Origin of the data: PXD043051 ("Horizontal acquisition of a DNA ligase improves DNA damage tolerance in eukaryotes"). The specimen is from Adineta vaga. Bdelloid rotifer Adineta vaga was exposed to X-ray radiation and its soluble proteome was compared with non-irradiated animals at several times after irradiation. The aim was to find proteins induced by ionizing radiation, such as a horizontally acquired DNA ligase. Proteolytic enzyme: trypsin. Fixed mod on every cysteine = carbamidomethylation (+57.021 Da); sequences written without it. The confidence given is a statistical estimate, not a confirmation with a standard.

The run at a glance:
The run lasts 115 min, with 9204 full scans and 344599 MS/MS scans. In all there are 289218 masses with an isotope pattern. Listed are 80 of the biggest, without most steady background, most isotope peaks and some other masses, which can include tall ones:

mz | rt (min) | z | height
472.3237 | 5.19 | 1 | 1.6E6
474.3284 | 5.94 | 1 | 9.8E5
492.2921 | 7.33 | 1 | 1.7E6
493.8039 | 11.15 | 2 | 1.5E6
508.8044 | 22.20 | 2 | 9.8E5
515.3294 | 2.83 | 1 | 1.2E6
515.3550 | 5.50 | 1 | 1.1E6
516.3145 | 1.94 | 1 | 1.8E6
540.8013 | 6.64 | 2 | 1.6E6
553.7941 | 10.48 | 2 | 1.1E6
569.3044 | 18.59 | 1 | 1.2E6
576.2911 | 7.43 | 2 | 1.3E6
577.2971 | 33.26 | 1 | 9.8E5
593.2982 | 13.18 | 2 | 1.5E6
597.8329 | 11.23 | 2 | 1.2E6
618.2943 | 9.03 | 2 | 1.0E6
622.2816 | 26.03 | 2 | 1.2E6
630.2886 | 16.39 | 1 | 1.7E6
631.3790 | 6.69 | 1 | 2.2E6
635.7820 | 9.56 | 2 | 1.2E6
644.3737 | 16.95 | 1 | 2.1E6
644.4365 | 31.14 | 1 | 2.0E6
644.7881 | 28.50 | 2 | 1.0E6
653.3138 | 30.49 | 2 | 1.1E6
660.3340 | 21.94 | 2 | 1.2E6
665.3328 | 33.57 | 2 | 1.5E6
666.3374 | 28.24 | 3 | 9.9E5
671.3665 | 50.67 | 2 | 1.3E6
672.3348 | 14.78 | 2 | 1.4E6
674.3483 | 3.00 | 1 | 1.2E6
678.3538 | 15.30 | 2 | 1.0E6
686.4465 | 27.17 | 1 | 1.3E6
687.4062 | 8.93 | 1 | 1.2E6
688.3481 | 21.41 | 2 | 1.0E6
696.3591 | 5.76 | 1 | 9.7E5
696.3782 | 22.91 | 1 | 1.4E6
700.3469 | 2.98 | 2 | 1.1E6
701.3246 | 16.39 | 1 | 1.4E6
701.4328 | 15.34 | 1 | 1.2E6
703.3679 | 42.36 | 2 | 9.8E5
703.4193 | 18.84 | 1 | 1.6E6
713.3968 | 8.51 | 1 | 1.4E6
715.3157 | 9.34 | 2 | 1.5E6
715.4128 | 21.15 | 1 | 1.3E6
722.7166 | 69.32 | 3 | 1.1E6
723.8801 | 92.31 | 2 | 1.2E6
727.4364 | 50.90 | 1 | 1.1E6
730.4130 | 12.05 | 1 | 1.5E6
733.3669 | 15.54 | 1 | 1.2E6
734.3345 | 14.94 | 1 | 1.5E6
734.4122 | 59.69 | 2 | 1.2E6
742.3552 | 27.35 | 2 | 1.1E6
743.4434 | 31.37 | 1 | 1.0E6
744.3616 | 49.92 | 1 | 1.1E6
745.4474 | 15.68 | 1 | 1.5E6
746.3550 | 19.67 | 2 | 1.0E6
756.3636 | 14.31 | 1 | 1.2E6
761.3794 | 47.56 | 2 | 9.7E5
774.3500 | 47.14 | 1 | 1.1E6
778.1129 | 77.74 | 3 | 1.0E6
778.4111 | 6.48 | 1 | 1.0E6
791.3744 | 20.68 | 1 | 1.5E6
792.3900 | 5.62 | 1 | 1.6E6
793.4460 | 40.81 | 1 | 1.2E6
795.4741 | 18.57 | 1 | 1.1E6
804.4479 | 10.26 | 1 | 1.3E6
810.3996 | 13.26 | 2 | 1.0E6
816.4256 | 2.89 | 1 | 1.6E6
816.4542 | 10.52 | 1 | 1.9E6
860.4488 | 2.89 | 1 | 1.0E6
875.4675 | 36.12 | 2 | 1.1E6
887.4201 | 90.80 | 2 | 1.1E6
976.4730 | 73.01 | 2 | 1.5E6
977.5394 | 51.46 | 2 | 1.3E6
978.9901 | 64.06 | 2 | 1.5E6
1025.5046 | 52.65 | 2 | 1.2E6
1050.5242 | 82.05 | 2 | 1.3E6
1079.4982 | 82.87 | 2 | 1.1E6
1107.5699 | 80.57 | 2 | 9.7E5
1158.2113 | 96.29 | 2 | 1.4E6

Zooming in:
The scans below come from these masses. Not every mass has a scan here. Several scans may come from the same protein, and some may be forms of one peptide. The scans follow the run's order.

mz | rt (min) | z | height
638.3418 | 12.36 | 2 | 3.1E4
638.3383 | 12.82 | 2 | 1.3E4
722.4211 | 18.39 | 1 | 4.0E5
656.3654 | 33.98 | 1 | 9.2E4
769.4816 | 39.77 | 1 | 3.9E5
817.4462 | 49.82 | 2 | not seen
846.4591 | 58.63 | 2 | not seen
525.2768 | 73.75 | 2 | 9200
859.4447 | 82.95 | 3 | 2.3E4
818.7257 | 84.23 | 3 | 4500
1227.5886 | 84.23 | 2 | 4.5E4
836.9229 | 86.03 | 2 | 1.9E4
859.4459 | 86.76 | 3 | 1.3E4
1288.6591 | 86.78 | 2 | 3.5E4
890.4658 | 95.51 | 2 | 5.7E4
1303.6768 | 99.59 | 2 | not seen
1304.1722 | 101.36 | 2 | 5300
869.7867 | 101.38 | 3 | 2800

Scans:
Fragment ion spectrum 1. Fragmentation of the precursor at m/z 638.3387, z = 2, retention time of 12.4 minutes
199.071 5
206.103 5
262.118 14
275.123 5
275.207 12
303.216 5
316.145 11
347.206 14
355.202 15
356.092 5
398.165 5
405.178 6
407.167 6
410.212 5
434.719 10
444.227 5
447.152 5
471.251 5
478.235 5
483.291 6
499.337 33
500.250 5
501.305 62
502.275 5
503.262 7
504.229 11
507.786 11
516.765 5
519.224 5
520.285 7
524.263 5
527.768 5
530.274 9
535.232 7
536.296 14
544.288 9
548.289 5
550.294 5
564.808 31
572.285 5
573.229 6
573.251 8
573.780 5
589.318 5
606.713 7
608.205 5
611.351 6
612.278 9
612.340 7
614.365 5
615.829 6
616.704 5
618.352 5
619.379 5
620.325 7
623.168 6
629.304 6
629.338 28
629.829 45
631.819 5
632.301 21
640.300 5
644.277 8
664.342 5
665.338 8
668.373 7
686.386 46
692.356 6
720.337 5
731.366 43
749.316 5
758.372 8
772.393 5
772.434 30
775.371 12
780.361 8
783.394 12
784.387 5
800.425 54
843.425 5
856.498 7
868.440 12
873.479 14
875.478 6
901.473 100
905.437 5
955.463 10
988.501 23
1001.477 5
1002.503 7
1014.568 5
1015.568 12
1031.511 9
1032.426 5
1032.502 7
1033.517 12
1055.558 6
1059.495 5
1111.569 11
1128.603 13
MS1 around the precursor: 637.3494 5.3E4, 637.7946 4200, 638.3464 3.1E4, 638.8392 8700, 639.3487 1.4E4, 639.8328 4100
Possible sequences: unassigned

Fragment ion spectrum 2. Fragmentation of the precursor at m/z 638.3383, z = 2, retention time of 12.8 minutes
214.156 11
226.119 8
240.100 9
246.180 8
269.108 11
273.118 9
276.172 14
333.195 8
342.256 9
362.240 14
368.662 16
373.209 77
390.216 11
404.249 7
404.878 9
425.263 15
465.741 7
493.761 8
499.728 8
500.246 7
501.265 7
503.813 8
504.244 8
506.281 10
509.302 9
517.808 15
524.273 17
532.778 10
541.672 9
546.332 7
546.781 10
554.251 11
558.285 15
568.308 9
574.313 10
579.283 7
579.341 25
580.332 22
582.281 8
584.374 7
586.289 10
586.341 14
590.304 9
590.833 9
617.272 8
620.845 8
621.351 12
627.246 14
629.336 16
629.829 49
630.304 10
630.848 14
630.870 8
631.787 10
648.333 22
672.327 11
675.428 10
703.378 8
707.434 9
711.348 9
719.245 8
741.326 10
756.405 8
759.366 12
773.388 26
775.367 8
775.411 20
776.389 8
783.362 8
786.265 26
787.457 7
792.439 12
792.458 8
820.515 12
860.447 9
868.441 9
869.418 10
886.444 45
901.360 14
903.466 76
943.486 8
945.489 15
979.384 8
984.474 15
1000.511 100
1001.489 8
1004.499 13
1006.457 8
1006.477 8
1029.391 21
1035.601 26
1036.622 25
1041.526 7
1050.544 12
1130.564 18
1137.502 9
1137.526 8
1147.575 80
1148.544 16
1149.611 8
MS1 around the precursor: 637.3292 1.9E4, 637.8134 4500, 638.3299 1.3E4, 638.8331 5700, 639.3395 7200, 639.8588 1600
Possible sequences: none found

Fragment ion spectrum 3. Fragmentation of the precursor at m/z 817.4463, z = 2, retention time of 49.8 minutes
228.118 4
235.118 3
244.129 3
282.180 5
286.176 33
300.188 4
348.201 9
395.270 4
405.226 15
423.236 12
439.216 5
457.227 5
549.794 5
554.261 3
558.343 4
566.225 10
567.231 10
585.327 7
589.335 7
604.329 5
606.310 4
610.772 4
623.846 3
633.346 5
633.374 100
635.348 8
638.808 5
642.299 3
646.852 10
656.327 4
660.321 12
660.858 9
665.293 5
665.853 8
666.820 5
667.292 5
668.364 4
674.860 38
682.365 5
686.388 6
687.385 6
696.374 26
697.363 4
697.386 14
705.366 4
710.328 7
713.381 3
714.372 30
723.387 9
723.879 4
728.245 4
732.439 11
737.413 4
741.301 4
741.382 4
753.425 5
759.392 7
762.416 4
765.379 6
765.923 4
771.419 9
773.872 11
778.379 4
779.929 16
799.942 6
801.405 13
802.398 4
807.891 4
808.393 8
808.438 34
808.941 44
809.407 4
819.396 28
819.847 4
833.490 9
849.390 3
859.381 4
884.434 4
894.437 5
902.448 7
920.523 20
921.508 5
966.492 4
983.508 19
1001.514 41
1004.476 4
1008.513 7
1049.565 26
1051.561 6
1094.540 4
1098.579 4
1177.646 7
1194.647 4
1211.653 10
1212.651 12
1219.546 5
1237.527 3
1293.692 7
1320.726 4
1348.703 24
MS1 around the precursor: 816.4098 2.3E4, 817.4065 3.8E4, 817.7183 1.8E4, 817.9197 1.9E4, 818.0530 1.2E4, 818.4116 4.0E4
Possible sequences:
1. EIVDKESTVPIHPLG - secure, 99%
Peak labels: y3 = 286.176, y4 = 423.236, y6 = 633.374, y7 = 732.439, y8 = 833.490, y9 = 920.523, y10 = 1049.565, y11 = 1177.646, y11 2+ = 589.335, y12 2+ = 646.852, y13 2+ = 696.374, b4 = 457.227, b5 = 585.327, b6 = 714.372, b7 = 801.405, b8 = 902.448, b9 = 1001.514, b10 = 1098.579, b10 2+ = 549.794, b11 = 1211.653, b12 = 1348.703, b12 2+ = 674.860, b13 2+ = 723.387, b14 2+ = 779.929, y4-H2O = 405.226, y13-H2O 2+ = 687.385, b4-H2O = 439.216, b8-H2O = 884.434, b9-H2O = 983.508, b12-H2O 2+ = 665.853, b14-NH3 2+ = 771.419, a12 = 1320.726, precursor-H2O 2+ = 808.438, precursor-NH3 2+ = 808.941, internal HP = 235.118, internal DK = 244.129, internal PIH = 348.201, internal PIHPL = 558.343, b11 13C = 1212.651

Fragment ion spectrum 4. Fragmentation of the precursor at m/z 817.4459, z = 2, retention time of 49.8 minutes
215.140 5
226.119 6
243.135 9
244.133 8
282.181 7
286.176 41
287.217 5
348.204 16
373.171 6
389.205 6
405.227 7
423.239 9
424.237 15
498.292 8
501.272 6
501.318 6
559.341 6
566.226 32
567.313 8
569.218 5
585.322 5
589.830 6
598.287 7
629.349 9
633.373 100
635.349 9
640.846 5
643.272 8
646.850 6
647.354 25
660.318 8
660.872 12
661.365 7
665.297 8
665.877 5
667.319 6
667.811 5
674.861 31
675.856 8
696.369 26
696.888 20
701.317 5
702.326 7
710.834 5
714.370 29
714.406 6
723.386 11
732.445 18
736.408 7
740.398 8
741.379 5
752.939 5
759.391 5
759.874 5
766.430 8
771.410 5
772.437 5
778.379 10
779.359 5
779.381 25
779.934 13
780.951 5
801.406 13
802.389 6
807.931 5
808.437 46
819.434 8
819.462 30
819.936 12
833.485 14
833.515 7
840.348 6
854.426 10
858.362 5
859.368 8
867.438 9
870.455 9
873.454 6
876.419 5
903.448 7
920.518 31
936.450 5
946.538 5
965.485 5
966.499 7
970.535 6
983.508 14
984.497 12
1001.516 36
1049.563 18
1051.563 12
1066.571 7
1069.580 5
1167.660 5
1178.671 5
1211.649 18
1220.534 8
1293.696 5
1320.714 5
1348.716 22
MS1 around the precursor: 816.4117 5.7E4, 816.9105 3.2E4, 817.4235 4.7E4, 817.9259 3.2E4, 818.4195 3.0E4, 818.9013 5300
Same precursor as scan 3 and at about the same time. Recurring here: that scan's y4, y6, y7, y8, y9, y10, y12 2+ and y13 2+.
Possible sequences:
1. EIVDKESTVPIHPLG - secure, 99%
Peak labels: y3 = 286.176, y4 = 423.239, y6 = 633.373, y7 = 732.445, y8 = 833.485, y9 = 920.518, y10 = 1049.563, y12 2+ = 646.850, y13 2+ = 696.369, b2 = 243.135, b5 = 585.322, b6 = 714.370, b7 = 801.406, b9 = 1001.516, b11 = 1211.649, b12 = 1348.716, b12 2+ = 674.861, b13 2+ = 723.386, b14 2+ = 779.934, y4-H2O = 405.227, b5-H2O = 567.313, b9-H2O = 983.508, b9-NH3 = 984.497, b14-NH3 2+ = 771.410, a2 = 215.140, a12 = 1320.714, precursor-H2O 2+ = 808.437, internal PIH = 348.204, internal DKE = 373.171

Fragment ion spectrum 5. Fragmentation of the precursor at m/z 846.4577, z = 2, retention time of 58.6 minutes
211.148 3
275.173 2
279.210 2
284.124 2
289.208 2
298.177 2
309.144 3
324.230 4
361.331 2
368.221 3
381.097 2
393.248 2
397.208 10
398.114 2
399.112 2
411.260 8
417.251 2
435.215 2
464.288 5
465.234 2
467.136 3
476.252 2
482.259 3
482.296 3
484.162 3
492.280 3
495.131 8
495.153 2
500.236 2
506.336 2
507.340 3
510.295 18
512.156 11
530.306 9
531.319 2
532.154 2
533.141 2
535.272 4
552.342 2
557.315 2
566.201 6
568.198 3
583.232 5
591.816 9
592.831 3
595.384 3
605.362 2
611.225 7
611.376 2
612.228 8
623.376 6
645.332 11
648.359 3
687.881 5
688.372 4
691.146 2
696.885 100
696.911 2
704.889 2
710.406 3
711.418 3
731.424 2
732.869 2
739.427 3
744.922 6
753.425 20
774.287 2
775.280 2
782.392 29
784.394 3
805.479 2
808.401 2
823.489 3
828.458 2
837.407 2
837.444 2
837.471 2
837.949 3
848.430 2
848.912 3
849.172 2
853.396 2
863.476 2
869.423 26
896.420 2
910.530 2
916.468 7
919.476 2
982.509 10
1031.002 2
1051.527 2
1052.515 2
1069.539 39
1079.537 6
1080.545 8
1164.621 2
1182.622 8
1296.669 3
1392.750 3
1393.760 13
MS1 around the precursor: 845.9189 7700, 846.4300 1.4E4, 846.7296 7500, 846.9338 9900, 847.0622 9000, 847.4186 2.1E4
Possible sequences:
1. (ac)-PIGSLLSTNGFLSTSR - uncertain, 40%
Peak labels: y10 = 1069.539, y10 2+ = 535.272, y11 = 1182.622, y11 2+ = 591.816, y12 2+ = 648.359, b4 = 397.208, b5 = 510.295, b6 = 623.376, b7 = 710.406, b10 = 982.509, y10-H2O = 1051.527, y10-NH3 = 1052.515, y11-H2O = 1164.621, b5-H2O = 492.280, b6-H2O = 605.362, a6 = 595.384, precursor-H2O 2+ = 837.444, precursor-NH3 2+ = 837.949

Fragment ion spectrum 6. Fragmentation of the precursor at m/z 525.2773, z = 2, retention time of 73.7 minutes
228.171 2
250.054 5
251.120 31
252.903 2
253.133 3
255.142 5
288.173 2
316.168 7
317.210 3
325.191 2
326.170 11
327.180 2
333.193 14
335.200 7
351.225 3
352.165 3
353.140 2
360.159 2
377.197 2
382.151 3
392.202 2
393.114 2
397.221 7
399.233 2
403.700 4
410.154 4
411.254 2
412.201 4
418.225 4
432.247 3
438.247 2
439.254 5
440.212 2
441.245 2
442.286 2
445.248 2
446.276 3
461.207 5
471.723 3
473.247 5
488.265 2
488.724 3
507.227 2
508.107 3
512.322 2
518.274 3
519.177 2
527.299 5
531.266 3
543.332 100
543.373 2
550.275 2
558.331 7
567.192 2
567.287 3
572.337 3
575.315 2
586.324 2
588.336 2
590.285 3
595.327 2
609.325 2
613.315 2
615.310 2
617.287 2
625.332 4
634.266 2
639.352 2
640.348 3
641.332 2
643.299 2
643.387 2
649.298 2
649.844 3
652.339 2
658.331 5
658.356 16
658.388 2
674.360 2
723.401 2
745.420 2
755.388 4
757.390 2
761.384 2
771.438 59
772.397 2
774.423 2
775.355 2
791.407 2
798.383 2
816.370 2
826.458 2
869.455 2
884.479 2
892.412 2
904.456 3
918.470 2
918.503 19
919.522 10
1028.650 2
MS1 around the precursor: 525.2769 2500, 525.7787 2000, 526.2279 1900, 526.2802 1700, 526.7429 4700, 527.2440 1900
Possible sequences:
1. MFIDPLWK - probable, 95%
Peak labels: y2 = 333.193, y3 = 446.276, y4 = 543.332, y5 = 658.356, y6 = 771.438, y7 = 918.503, b3 = 392.202, b4 = 507.227, y2-NH3 = 316.168, y5-H2O = 640.348, y5-NH3 = 641.332, a2 = 251.120, internal IDP = 326.170, internal PLW = 397.221, internal IDPL = 439.254

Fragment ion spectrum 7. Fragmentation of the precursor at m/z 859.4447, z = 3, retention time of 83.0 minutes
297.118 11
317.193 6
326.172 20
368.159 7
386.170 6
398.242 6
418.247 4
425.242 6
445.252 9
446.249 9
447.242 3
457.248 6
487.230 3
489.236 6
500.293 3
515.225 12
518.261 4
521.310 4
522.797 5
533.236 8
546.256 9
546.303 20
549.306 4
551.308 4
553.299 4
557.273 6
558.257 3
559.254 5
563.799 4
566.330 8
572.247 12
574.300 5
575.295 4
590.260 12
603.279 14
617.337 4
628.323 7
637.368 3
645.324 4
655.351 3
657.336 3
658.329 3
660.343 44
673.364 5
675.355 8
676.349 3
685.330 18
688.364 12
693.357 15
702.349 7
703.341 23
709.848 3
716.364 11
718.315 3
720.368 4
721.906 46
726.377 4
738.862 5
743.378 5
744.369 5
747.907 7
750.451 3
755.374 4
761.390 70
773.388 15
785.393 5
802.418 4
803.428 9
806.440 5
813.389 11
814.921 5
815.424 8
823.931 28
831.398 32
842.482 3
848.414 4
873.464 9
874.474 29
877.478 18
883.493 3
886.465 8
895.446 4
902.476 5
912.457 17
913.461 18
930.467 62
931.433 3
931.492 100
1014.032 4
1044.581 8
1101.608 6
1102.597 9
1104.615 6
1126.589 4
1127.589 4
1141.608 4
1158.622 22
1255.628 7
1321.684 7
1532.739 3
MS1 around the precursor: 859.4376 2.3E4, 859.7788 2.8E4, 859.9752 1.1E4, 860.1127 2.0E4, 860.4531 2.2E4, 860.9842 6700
Possible sequences:
1. EQGAFGIQVPVEYGGLGLTNTQAAR - secure, 99%
Peak labels: y3 = 317.193, y4 = 445.252, y5 = 546.303, y6 = 660.343, y7 = 761.390, y8 = 874.474, y9 = 931.492, y10 = 1044.581, y10 2+ = 522.797, y11 = 1101.608, y11 2+ = 551.308, y12 = 1158.622, y13 = 1321.684, y16 2+ = 823.931, y17 2+ = 873.464, b4 = 386.170, b5 = 533.236, b6 = 590.260, b7 = 703.341, b8 = 831.398, b9 = 930.467, b11 = 1126.589, b12 = 1255.628, b15 = 1532.739, y7-H2O = 743.378, y7-NH3 = 744.369, y9-H2O 2+ = 457.248, y16-H2O 2+ = 814.921, y20-NH3 2+ = 1014.032, b3-H2O = 297.118, b4-H2O = 368.159, b5-H2O = 515.225, b6-H2O = 572.247, b7-H2O = 685.330, b8-H2O = 813.389, b9-H2O = 912.457, a9 = 902.476, internal PVE = 326.172, internal GIQV = 398.242, internal VPVE = 425.242, internal PVEY = 489.236, internal PVEYG = 546.256, internal PVEYGG = 603.279, y16-H2O 2+ 13C = 815.424, b9-H2O 13C = 913.461, b11 13C = 1127.589

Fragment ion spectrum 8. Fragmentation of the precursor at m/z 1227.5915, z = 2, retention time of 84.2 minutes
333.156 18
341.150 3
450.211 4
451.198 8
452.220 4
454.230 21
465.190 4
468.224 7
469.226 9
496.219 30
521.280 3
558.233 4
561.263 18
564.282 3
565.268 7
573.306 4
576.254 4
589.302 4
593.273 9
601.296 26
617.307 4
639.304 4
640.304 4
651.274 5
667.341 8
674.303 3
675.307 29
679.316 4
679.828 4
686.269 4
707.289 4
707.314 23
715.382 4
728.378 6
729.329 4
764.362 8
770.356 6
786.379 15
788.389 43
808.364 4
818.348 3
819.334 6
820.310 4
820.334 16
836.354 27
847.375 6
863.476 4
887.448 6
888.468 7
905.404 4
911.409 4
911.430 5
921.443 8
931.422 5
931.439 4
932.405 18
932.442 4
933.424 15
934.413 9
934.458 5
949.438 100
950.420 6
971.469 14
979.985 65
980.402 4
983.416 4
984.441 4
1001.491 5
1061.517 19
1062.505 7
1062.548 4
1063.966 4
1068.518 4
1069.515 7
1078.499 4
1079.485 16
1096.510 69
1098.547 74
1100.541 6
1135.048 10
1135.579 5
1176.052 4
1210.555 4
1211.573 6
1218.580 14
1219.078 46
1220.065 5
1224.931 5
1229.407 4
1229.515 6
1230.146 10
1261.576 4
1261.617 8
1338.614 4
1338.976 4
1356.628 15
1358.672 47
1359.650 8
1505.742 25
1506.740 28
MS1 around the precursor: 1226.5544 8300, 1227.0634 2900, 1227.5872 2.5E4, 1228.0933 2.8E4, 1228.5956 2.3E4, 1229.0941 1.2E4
Possible sequences:
1. GQFYPNELFPYPNVLNEEQR - secure, 99%
Peak labels: y4 = 561.263, y5 = 675.307, y6 = 788.389, y7 = 887.448, y8 = 1001.491, y9 = 1098.547, y10 = 1261.617, y11 = 1358.672, y12 = 1505.742, y16 2+ = 979.985, y17 2+ = 1061.517, y18 2+ = 1135.048, b3 = 333.156, b4 = 496.219, b5 = 593.273, b6 = 707.314, b7 = 836.354, b8 = 949.438, b9 = 1096.510, b11 = 1356.628, y16-NH3 2+ = 971.469, b7-H2O = 818.348, b7-NH3 = 819.334, b8-H2O = 931.439, b8-NH3 = 932.405, b9-H2O = 1078.499, b9-NH3 = 1079.485, b11-H2O = 1338.614, a4 = 468.224, a6 = 679.316, a7 = 808.364, a8 = 921.443, a9 = 1068.518, precursor-H2O 2+ = 1218.580, precursor-NH3 2+ = 1219.078, internal PNEL = 454.230, internal PNELF = 601.296, internal PNVLNE = 667.341, b8-H2O 13C = 932.442, y12 13C = 1506.740

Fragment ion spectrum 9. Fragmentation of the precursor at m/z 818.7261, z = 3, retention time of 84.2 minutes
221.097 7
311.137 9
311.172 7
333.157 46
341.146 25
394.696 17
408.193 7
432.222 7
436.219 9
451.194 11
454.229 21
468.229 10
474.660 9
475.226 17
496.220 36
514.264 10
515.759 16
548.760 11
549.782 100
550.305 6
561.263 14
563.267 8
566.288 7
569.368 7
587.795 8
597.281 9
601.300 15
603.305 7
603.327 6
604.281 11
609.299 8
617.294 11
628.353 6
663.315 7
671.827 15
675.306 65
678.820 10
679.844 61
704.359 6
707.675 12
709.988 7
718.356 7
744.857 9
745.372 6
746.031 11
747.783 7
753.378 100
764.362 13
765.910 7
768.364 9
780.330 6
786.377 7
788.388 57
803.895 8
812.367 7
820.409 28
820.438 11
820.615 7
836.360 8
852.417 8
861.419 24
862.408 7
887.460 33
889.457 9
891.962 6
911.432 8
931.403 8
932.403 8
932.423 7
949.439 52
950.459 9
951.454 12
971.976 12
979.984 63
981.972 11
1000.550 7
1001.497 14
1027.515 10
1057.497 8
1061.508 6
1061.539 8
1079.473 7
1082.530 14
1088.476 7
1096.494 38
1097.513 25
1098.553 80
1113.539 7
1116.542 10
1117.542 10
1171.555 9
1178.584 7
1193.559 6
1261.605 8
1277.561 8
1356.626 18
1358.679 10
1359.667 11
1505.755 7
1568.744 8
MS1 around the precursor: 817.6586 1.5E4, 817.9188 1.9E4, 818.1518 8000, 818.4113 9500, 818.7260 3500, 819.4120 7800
The same neutral mass as scan 8, in a different charge state and at about the same time. Recurring here: scan 8's y7, y8, y9, y10, y11, y12, y16 2+ and y17 2+.
Possible sequences:
1. GQFYPNELFPYPNVLNEEQR - secure, 99%
Peak labels: y3 = 432.222, y4 = 561.263, y5 = 675.306, y6 = 788.388, y6 2+ = 394.696, y7 = 887.460, y8 = 1001.497, y9 = 1098.553, y9 2+ = 549.782, y10 = 1261.605, y11 = 1358.679, y11 2+ = 679.844, y12 = 1505.755, y12 2+ = 753.378, y16 2+ = 979.984, y17 2+ = 1061.508, b3 = 333.157, b4 = 496.220, b7 = 836.360, b8 = 949.439, b9 = 1096.494, b10 = 1193.559, b11 = 1356.626, y12-NH3 2+ = 744.857, b8-NH3 = 932.423, b9-NH3 = 1079.473, internal FY = 311.137, internal PNV = 311.172, internal PNE = 341.146, internal FYP = 408.193, internal PNEL = 454.229, internal PNELF = 601.300

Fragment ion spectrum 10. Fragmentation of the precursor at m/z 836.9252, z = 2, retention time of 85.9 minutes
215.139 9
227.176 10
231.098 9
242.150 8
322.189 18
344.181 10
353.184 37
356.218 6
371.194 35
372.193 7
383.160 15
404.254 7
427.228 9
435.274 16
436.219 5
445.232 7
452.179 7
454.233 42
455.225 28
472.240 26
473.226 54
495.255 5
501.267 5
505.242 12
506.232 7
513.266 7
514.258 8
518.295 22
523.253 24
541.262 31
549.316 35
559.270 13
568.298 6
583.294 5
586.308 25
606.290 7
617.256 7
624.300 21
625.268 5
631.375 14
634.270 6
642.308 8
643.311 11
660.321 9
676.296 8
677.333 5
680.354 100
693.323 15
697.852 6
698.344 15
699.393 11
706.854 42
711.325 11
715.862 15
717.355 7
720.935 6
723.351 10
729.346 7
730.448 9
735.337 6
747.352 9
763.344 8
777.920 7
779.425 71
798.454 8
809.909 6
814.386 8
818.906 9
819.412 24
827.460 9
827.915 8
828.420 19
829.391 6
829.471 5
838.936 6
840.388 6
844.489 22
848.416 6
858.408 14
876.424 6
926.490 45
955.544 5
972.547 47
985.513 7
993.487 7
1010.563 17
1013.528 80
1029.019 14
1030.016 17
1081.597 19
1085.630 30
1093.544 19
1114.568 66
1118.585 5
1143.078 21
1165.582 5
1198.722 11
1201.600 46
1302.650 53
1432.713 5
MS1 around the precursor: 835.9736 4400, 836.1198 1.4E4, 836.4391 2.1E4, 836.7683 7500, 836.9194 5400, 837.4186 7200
Possible sequences:
1. ELQTSTSFVMNLFR - secure, 99%
Peak labels: y2 = 322.189, y3 = 435.274, y4 = 549.316, y5 = 680.354, y6 = 779.425, y7 = 926.490, y8 = 1013.528, y9 = 1114.568, y10 = 1201.600, y11 = 1302.650, y12 2+ = 715.862, b3 = 371.194, b4 = 472.240, b5 = 559.270, b6 = 660.321, b7 = 747.352, b9 = 993.487, y11-NH3 2+ = 643.311, y12-H2O 2+ = 706.854, b3-H2O = 353.184, b4-H2O = 454.233, b5-H2O = 541.262, b6-H2O = 642.308, b7-H2O = 729.346, a2 = 215.139, precursor-H2O 2+ = 827.915, precursor-NH3 2+ = 828.420, internal LQ = 242.150

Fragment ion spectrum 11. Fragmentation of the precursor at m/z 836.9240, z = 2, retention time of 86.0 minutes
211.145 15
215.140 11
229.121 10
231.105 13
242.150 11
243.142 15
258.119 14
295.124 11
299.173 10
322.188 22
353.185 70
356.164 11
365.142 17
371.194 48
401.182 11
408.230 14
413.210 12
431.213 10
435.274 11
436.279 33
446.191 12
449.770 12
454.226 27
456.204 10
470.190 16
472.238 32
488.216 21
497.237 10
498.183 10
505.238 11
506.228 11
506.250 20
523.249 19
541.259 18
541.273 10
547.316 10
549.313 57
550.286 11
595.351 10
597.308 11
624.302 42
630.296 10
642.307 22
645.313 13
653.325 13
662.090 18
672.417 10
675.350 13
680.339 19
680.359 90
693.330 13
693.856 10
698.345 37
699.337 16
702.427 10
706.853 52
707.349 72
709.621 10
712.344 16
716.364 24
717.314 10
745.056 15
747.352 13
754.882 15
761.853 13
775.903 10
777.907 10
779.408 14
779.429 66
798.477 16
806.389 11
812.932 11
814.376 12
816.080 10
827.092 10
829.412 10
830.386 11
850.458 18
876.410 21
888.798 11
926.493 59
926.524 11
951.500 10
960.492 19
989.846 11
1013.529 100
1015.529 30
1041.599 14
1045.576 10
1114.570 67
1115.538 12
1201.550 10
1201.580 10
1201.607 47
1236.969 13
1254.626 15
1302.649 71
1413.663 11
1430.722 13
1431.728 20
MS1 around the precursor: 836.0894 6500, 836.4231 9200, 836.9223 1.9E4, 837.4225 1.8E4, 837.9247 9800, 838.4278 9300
Same precursor as scan 10 and at about the same time. The peaks in common include scan 10's y4, y5, y6, y7, y8, y9, y10 and y11.
Possible sequences:
1. ELQTSTSFVMNLFR - secure, 99%
Peak labels: y2 = 322.188, y3 = 435.274, y4 = 549.313, y5 = 680.359, y6 = 779.429, y7 = 926.493, y8 = 1013.529, y9 = 1114.570, y10 = 1201.607, y11 = 1302.649, y12 = 1430.722, b3 = 371.194, b4 = 472.238, b7 = 747.352, y12-NH3 = 1413.663, y12-H2O 2+ = 706.853, y12-NH3 2+ = 707.349, b3-H2O = 353.185, b4-H2O = 454.226, b5-H2O = 541.259, b6-H2O = 642.307, b8-H2O = 876.410, a2 = 215.140, internal LQ = 242.150, y12 13C = 1431.728

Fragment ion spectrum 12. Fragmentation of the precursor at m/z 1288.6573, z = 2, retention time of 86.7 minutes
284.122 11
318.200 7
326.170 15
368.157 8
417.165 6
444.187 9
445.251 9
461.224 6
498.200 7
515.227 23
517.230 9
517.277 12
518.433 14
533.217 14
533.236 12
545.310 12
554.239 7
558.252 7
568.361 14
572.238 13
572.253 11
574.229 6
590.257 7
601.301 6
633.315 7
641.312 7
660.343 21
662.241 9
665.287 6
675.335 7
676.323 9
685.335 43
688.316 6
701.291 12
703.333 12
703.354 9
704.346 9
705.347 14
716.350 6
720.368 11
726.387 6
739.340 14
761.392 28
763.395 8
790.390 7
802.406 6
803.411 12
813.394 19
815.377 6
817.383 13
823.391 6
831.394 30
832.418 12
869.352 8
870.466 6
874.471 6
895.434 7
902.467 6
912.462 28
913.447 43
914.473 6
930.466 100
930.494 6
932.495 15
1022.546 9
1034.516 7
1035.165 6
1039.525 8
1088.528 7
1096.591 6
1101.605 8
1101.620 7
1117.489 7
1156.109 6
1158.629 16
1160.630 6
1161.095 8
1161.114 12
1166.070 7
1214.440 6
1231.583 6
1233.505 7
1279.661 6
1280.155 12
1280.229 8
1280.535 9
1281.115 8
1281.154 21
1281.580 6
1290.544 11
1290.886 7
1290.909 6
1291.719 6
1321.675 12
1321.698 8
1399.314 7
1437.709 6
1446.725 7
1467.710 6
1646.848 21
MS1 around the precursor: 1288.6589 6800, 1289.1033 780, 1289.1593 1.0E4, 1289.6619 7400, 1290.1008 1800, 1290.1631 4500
The same neutral mass as scan 7, in a different charge state, but 4 min later. Recurring here: that scan's b9, y4, y6, y7, y8, y11, y12 and y13.
Possible sequences:
1. EQGAFGIQVPVEYGGLGLTNTQAAR - secure, 99%
Peak labels: y4 = 445.251, y6 = 660.343, y7 = 761.392, y8 = 874.471, y11 = 1101.605, y12 = 1158.629, y13 = 1321.675, y16 = 1646.848, y20 2+ = 1022.546, b5 = 533.236, b6 = 590.257, b7 = 703.333, b8 = 831.394, b9 = 930.466, y9-NH3 = 914.473, b4-H2O = 368.157, b5-H2O = 515.227, b6-H2O = 572.253, b7-H2O = 685.335, b8-H2O = 813.394, b9-H2O = 912.462, b9-NH3 = 913.447, a9 = 902.467, precursor-H2O 2+ = 1279.661, precursor-NH3 2+ = 1280.155, internal PVE = 326.170

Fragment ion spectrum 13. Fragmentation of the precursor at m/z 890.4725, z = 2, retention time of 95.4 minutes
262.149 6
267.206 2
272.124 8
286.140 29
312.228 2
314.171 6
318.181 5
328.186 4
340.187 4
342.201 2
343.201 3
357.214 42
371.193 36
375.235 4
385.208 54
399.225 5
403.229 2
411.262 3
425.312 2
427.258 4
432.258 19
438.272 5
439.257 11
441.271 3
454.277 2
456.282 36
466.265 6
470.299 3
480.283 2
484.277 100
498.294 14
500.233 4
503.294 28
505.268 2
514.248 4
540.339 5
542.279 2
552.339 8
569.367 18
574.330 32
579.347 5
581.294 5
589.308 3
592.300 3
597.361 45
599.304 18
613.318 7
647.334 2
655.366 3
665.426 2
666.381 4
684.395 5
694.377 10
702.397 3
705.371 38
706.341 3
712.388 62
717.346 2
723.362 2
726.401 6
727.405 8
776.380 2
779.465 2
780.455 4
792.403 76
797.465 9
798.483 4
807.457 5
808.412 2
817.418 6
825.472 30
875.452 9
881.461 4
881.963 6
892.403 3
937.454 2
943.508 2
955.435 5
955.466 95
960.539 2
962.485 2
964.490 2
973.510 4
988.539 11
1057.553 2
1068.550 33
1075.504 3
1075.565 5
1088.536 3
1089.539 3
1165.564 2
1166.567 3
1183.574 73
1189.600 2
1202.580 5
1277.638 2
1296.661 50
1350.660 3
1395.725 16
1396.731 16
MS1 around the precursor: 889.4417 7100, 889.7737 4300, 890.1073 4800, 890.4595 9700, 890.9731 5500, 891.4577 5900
Possible sequences:
1. IGDVVIDIYAM(ox)AAGLSR - secure, 99%
Peak labels: y2 = 262.149, y3 = 375.235, y4 = 432.258, y5 = 503.294, y6 = 574.330, y8 = 792.403, y9 = 955.466, y10 = 1068.550, y11 = 1183.574, y12 = 1296.661, y13 = 1395.725, b3 = 286.140, b4 = 385.208, b5 = 484.277, b6 = 597.361, b7 = 712.388, b8 = 825.472, b9 = 988.539, b12 = 1277.638, y9-H2O = 937.454, y11-H2O = 1165.564, b5-H2O = 466.265, b6-H2O = 579.347, b7-H2O = 694.377, b8-H2O = 807.457, a4 = 357.214, a5 = 456.282, a6 = 569.367, a7 = 684.395, a9 = 960.539, precursor-H2O 2+ = 881.461, precursor-NH3 2+ = 881.963, internal GDV = 272.124, internal VVI = 312.228, internal DVV = 314.171, internal VID = 328.186, internal IDI = 342.201, internal GDVV = 371.193, internal DVVI = 427.258, internal VIDI = 441.271, internal IDIY = 505.268, y11-H2O 13C = 1166.567, y13 13C = 1396.731

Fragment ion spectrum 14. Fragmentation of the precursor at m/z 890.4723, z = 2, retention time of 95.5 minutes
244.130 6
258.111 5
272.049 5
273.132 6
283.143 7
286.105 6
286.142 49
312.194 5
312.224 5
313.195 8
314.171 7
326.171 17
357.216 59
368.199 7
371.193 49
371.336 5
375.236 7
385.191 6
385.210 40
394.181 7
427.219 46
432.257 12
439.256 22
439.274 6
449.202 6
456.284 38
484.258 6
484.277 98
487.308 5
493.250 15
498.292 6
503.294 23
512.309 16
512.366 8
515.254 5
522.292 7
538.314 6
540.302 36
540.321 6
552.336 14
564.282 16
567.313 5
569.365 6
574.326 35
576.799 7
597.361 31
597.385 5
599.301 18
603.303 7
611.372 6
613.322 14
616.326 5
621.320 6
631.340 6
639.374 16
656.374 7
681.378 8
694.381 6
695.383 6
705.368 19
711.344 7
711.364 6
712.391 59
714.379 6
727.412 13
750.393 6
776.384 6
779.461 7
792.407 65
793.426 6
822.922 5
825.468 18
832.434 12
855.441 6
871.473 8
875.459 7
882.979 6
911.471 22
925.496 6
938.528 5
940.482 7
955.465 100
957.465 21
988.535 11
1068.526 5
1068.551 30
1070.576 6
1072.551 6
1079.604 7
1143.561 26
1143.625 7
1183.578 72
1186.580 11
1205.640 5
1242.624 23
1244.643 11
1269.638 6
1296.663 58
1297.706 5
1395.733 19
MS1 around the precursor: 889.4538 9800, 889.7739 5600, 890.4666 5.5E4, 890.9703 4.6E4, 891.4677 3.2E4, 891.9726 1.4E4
Same precursor as scan 13 and at about the same time. Shared peaks include scan 13's y5, y6, y8, y9, y10, y11, y12 and y13.
Possible sequences:
1. IGDVVIDIYAM(ox)AAGLSR - secure, 99%
Peak labels: y3 = 375.236, y4 = 432.257, y5 = 503.294, y6 = 574.326, y8 = 792.407, y9 = 955.465, y10 = 1068.551, y11 = 1183.578, y12 = 1296.663, y13 = 1395.733, b3 = 286.142, b4 = 385.210, b5 = 484.277, b6 = 597.361, b7 = 712.391, b8 = 825.468, b9 = 988.535, b7-H2O = 694.381, a4 = 357.216, a5 = 456.284, a6 = 569.365, internal DVV = 314.171, internal GDVV = 371.193

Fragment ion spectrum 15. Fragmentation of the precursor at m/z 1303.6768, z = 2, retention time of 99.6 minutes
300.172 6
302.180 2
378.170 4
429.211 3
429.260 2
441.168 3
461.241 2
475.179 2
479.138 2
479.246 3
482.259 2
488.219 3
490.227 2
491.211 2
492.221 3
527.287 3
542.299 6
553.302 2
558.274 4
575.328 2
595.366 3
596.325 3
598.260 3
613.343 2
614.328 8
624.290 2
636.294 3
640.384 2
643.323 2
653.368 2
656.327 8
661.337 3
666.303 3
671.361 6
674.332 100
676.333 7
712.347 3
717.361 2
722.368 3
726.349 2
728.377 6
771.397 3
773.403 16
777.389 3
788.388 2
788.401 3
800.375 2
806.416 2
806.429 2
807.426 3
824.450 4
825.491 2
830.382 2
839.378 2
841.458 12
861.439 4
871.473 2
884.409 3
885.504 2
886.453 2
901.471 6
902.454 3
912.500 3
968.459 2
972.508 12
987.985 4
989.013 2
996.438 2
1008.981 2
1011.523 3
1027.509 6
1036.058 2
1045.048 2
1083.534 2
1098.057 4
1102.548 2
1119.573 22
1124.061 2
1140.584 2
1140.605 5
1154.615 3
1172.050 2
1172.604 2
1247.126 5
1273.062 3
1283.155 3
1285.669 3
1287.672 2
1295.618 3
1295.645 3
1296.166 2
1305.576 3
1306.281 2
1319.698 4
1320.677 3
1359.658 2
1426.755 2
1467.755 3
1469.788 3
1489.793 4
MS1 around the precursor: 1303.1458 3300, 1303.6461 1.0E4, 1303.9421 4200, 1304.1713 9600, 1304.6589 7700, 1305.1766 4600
Possible sequences:
1. IWISNGGIAEVFTVFAQVPTVDDK - secure, 99%
Peak labels: y6 = 674.332, y7 = 773.403, y8 = 901.471, y9 = 972.508, y10 = 1119.573, y12 = 1319.698, y23 2+ = 1247.126, b2 = 300.172, b5 = 614.328, b6 = 671.361, b7 = 728.377, b8 = 841.458, b9 = 912.500, b11 = 1140.605, b12 = 1287.672, y6-H2O = 656.327, y10-NH3 = 1102.548, y20-H2O 2+ = 1045.048, b5-H2O = 596.325, b14-H2O = 1469.788

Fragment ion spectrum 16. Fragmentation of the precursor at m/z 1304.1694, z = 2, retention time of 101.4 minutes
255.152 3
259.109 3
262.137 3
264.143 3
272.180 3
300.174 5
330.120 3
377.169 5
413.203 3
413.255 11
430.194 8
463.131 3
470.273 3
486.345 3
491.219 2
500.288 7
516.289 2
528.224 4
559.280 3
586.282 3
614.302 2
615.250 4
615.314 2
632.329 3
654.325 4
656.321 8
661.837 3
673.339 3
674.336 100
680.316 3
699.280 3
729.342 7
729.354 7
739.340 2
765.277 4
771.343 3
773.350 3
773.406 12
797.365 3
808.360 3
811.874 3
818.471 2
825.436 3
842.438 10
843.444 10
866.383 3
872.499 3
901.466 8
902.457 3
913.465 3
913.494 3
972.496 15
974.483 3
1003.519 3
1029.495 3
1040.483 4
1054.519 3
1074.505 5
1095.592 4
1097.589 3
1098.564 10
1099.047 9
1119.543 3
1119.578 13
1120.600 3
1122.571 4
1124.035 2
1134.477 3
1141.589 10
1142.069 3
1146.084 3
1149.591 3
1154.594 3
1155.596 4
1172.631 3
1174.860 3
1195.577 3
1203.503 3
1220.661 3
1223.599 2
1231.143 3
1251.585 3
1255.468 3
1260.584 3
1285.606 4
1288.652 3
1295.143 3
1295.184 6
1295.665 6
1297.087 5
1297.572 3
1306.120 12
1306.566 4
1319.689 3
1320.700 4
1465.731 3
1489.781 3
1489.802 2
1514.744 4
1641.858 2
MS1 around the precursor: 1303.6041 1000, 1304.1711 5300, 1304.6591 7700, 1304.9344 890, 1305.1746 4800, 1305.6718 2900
Relative to scan 15, this peptide measures about 0.99 Da heavier. Recurring here: that scan's b2, y6, y7, y8, y9, y10 and y12. Shifted by that mass: scan 15's b5 to 615.314, b7 to 729.354, b8 to 842.438, b9 to 913.465, b11 to 1141.589.
Possible sequences:
1. IWISN(deam)GGIAEVFTVFAQVPTVDDK - secure, 98%
Peak labels: y2 = 262.137, y3 = 377.169, y6 = 674.336, y7 = 773.406, y8 = 901.466, y9 = 972.496, y10 = 1119.578, y12 = 1319.689, y20 2+ = 1054.519, y22 2+ = 1154.594, b2 = 300.174, b3 = 413.255, b4 = 500.288, b5 = 615.314, b7 = 729.354, b8 = 842.438, b9 = 913.465, b11 = 1141.589, b12 = 1288.652, y5-H2O = 559.280, y6-H2O = 656.321, y22-NH3 2+ = 1146.084, b6-H2O = 654.325, a2 = 272.180, precursor-H2O 2+ = 1295.184, precursor-NH3 2+ = 1295.665, internal PTVD = 413.203, b8 13C = 843.444, y12 13C = 1320.700

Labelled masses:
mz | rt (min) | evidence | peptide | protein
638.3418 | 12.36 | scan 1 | unassigned | -
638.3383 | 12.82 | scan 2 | unassigned | -
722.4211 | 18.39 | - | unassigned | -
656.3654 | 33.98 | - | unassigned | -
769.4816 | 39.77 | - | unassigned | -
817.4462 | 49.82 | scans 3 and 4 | EIVDKESTVPIHPLG | Very long-chain specific acyl-CoA dehydrogenase, mitochondrial (A0A816D913)
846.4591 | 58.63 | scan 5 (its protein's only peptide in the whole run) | (ac)-PIGSLLSTNGFLSTSR (only a guess) | ADP ribosyltransferase domain-containing protein (A0A815TJW0), if the peptide is right (rests on one peptide)
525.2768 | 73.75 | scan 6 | MFIDPLWK | Very long-chain specific acyl-CoA dehydrogenase, mitochondrial (A0A816D913)
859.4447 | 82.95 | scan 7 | EQGAFGIQVPVEYGGLGLTNTQAAR | Very long-chain specific acyl-CoA dehydrogenase, mitochondrial (A0A816D913)
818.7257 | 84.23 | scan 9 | GQFYPNELFPYPNVLNEEQR | Very long-chain specific acyl-CoA dehydrogenase, mitochondrial (A0A816D913)
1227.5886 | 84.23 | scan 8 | GQFYPNELFPYPNVLNEEQR | Very long-chain specific acyl-CoA dehydrogenase, mitochondrial (A0A816D913)
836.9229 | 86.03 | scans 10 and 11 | ELQTSTSFVMNLFR | Very long-chain specific acyl-CoA dehydrogenase, mitochondrial (A0A816D913)
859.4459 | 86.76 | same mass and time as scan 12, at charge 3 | EQGAFGIQVPVEYGGLGLTNTQAAR | Very long-chain specific acyl-CoA dehydrogenase, mitochondrial (A0A816D913)
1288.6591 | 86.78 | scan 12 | EQGAFGIQVPVEYGGLGLTNTQAAR | Very long-chain specific acyl-CoA dehydrogenase, mitochondrial (A0A816D913)
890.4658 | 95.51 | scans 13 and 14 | IGDVVIDIYAM(ox)AAGLSR | Very long-chain specific acyl-CoA dehydrogenase, mitochondrial (A0A816D913)
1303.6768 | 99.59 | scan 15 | IWISNGGIAEVFTVFAQVPTVDDK | Very long-chain specific acyl-CoA dehydrogenase, mitochondrial (A0A816D913)
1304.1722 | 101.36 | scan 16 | IWISN(deam)GGIAEVFTVFAQVPTVDDK | Very long-chain specific acyl-CoA dehydrogenase, mitochondrial (A0A816D913)
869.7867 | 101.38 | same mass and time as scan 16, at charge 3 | IWISN(deam)GGIAEVFTVFAQVPTVDDK | Very long-chain specific acyl-CoA dehydrogenase, mitochondrial (A0A816D913)

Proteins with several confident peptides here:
- Scans 3, 4, 6, 7, 8, 9, 10, 11, 12, 13, 14, 15 and 16: 7 peptides of Very long-chain specific acyl-CoA dehydrogenase, mitochondrial (XAT740_LOCUS51677, A0A816D913, Adineta ricciae). These scans cover residues 496-529, 534-541, 568-592, 678-701, 996-1012 and 1067-1081 of its 1082 residues.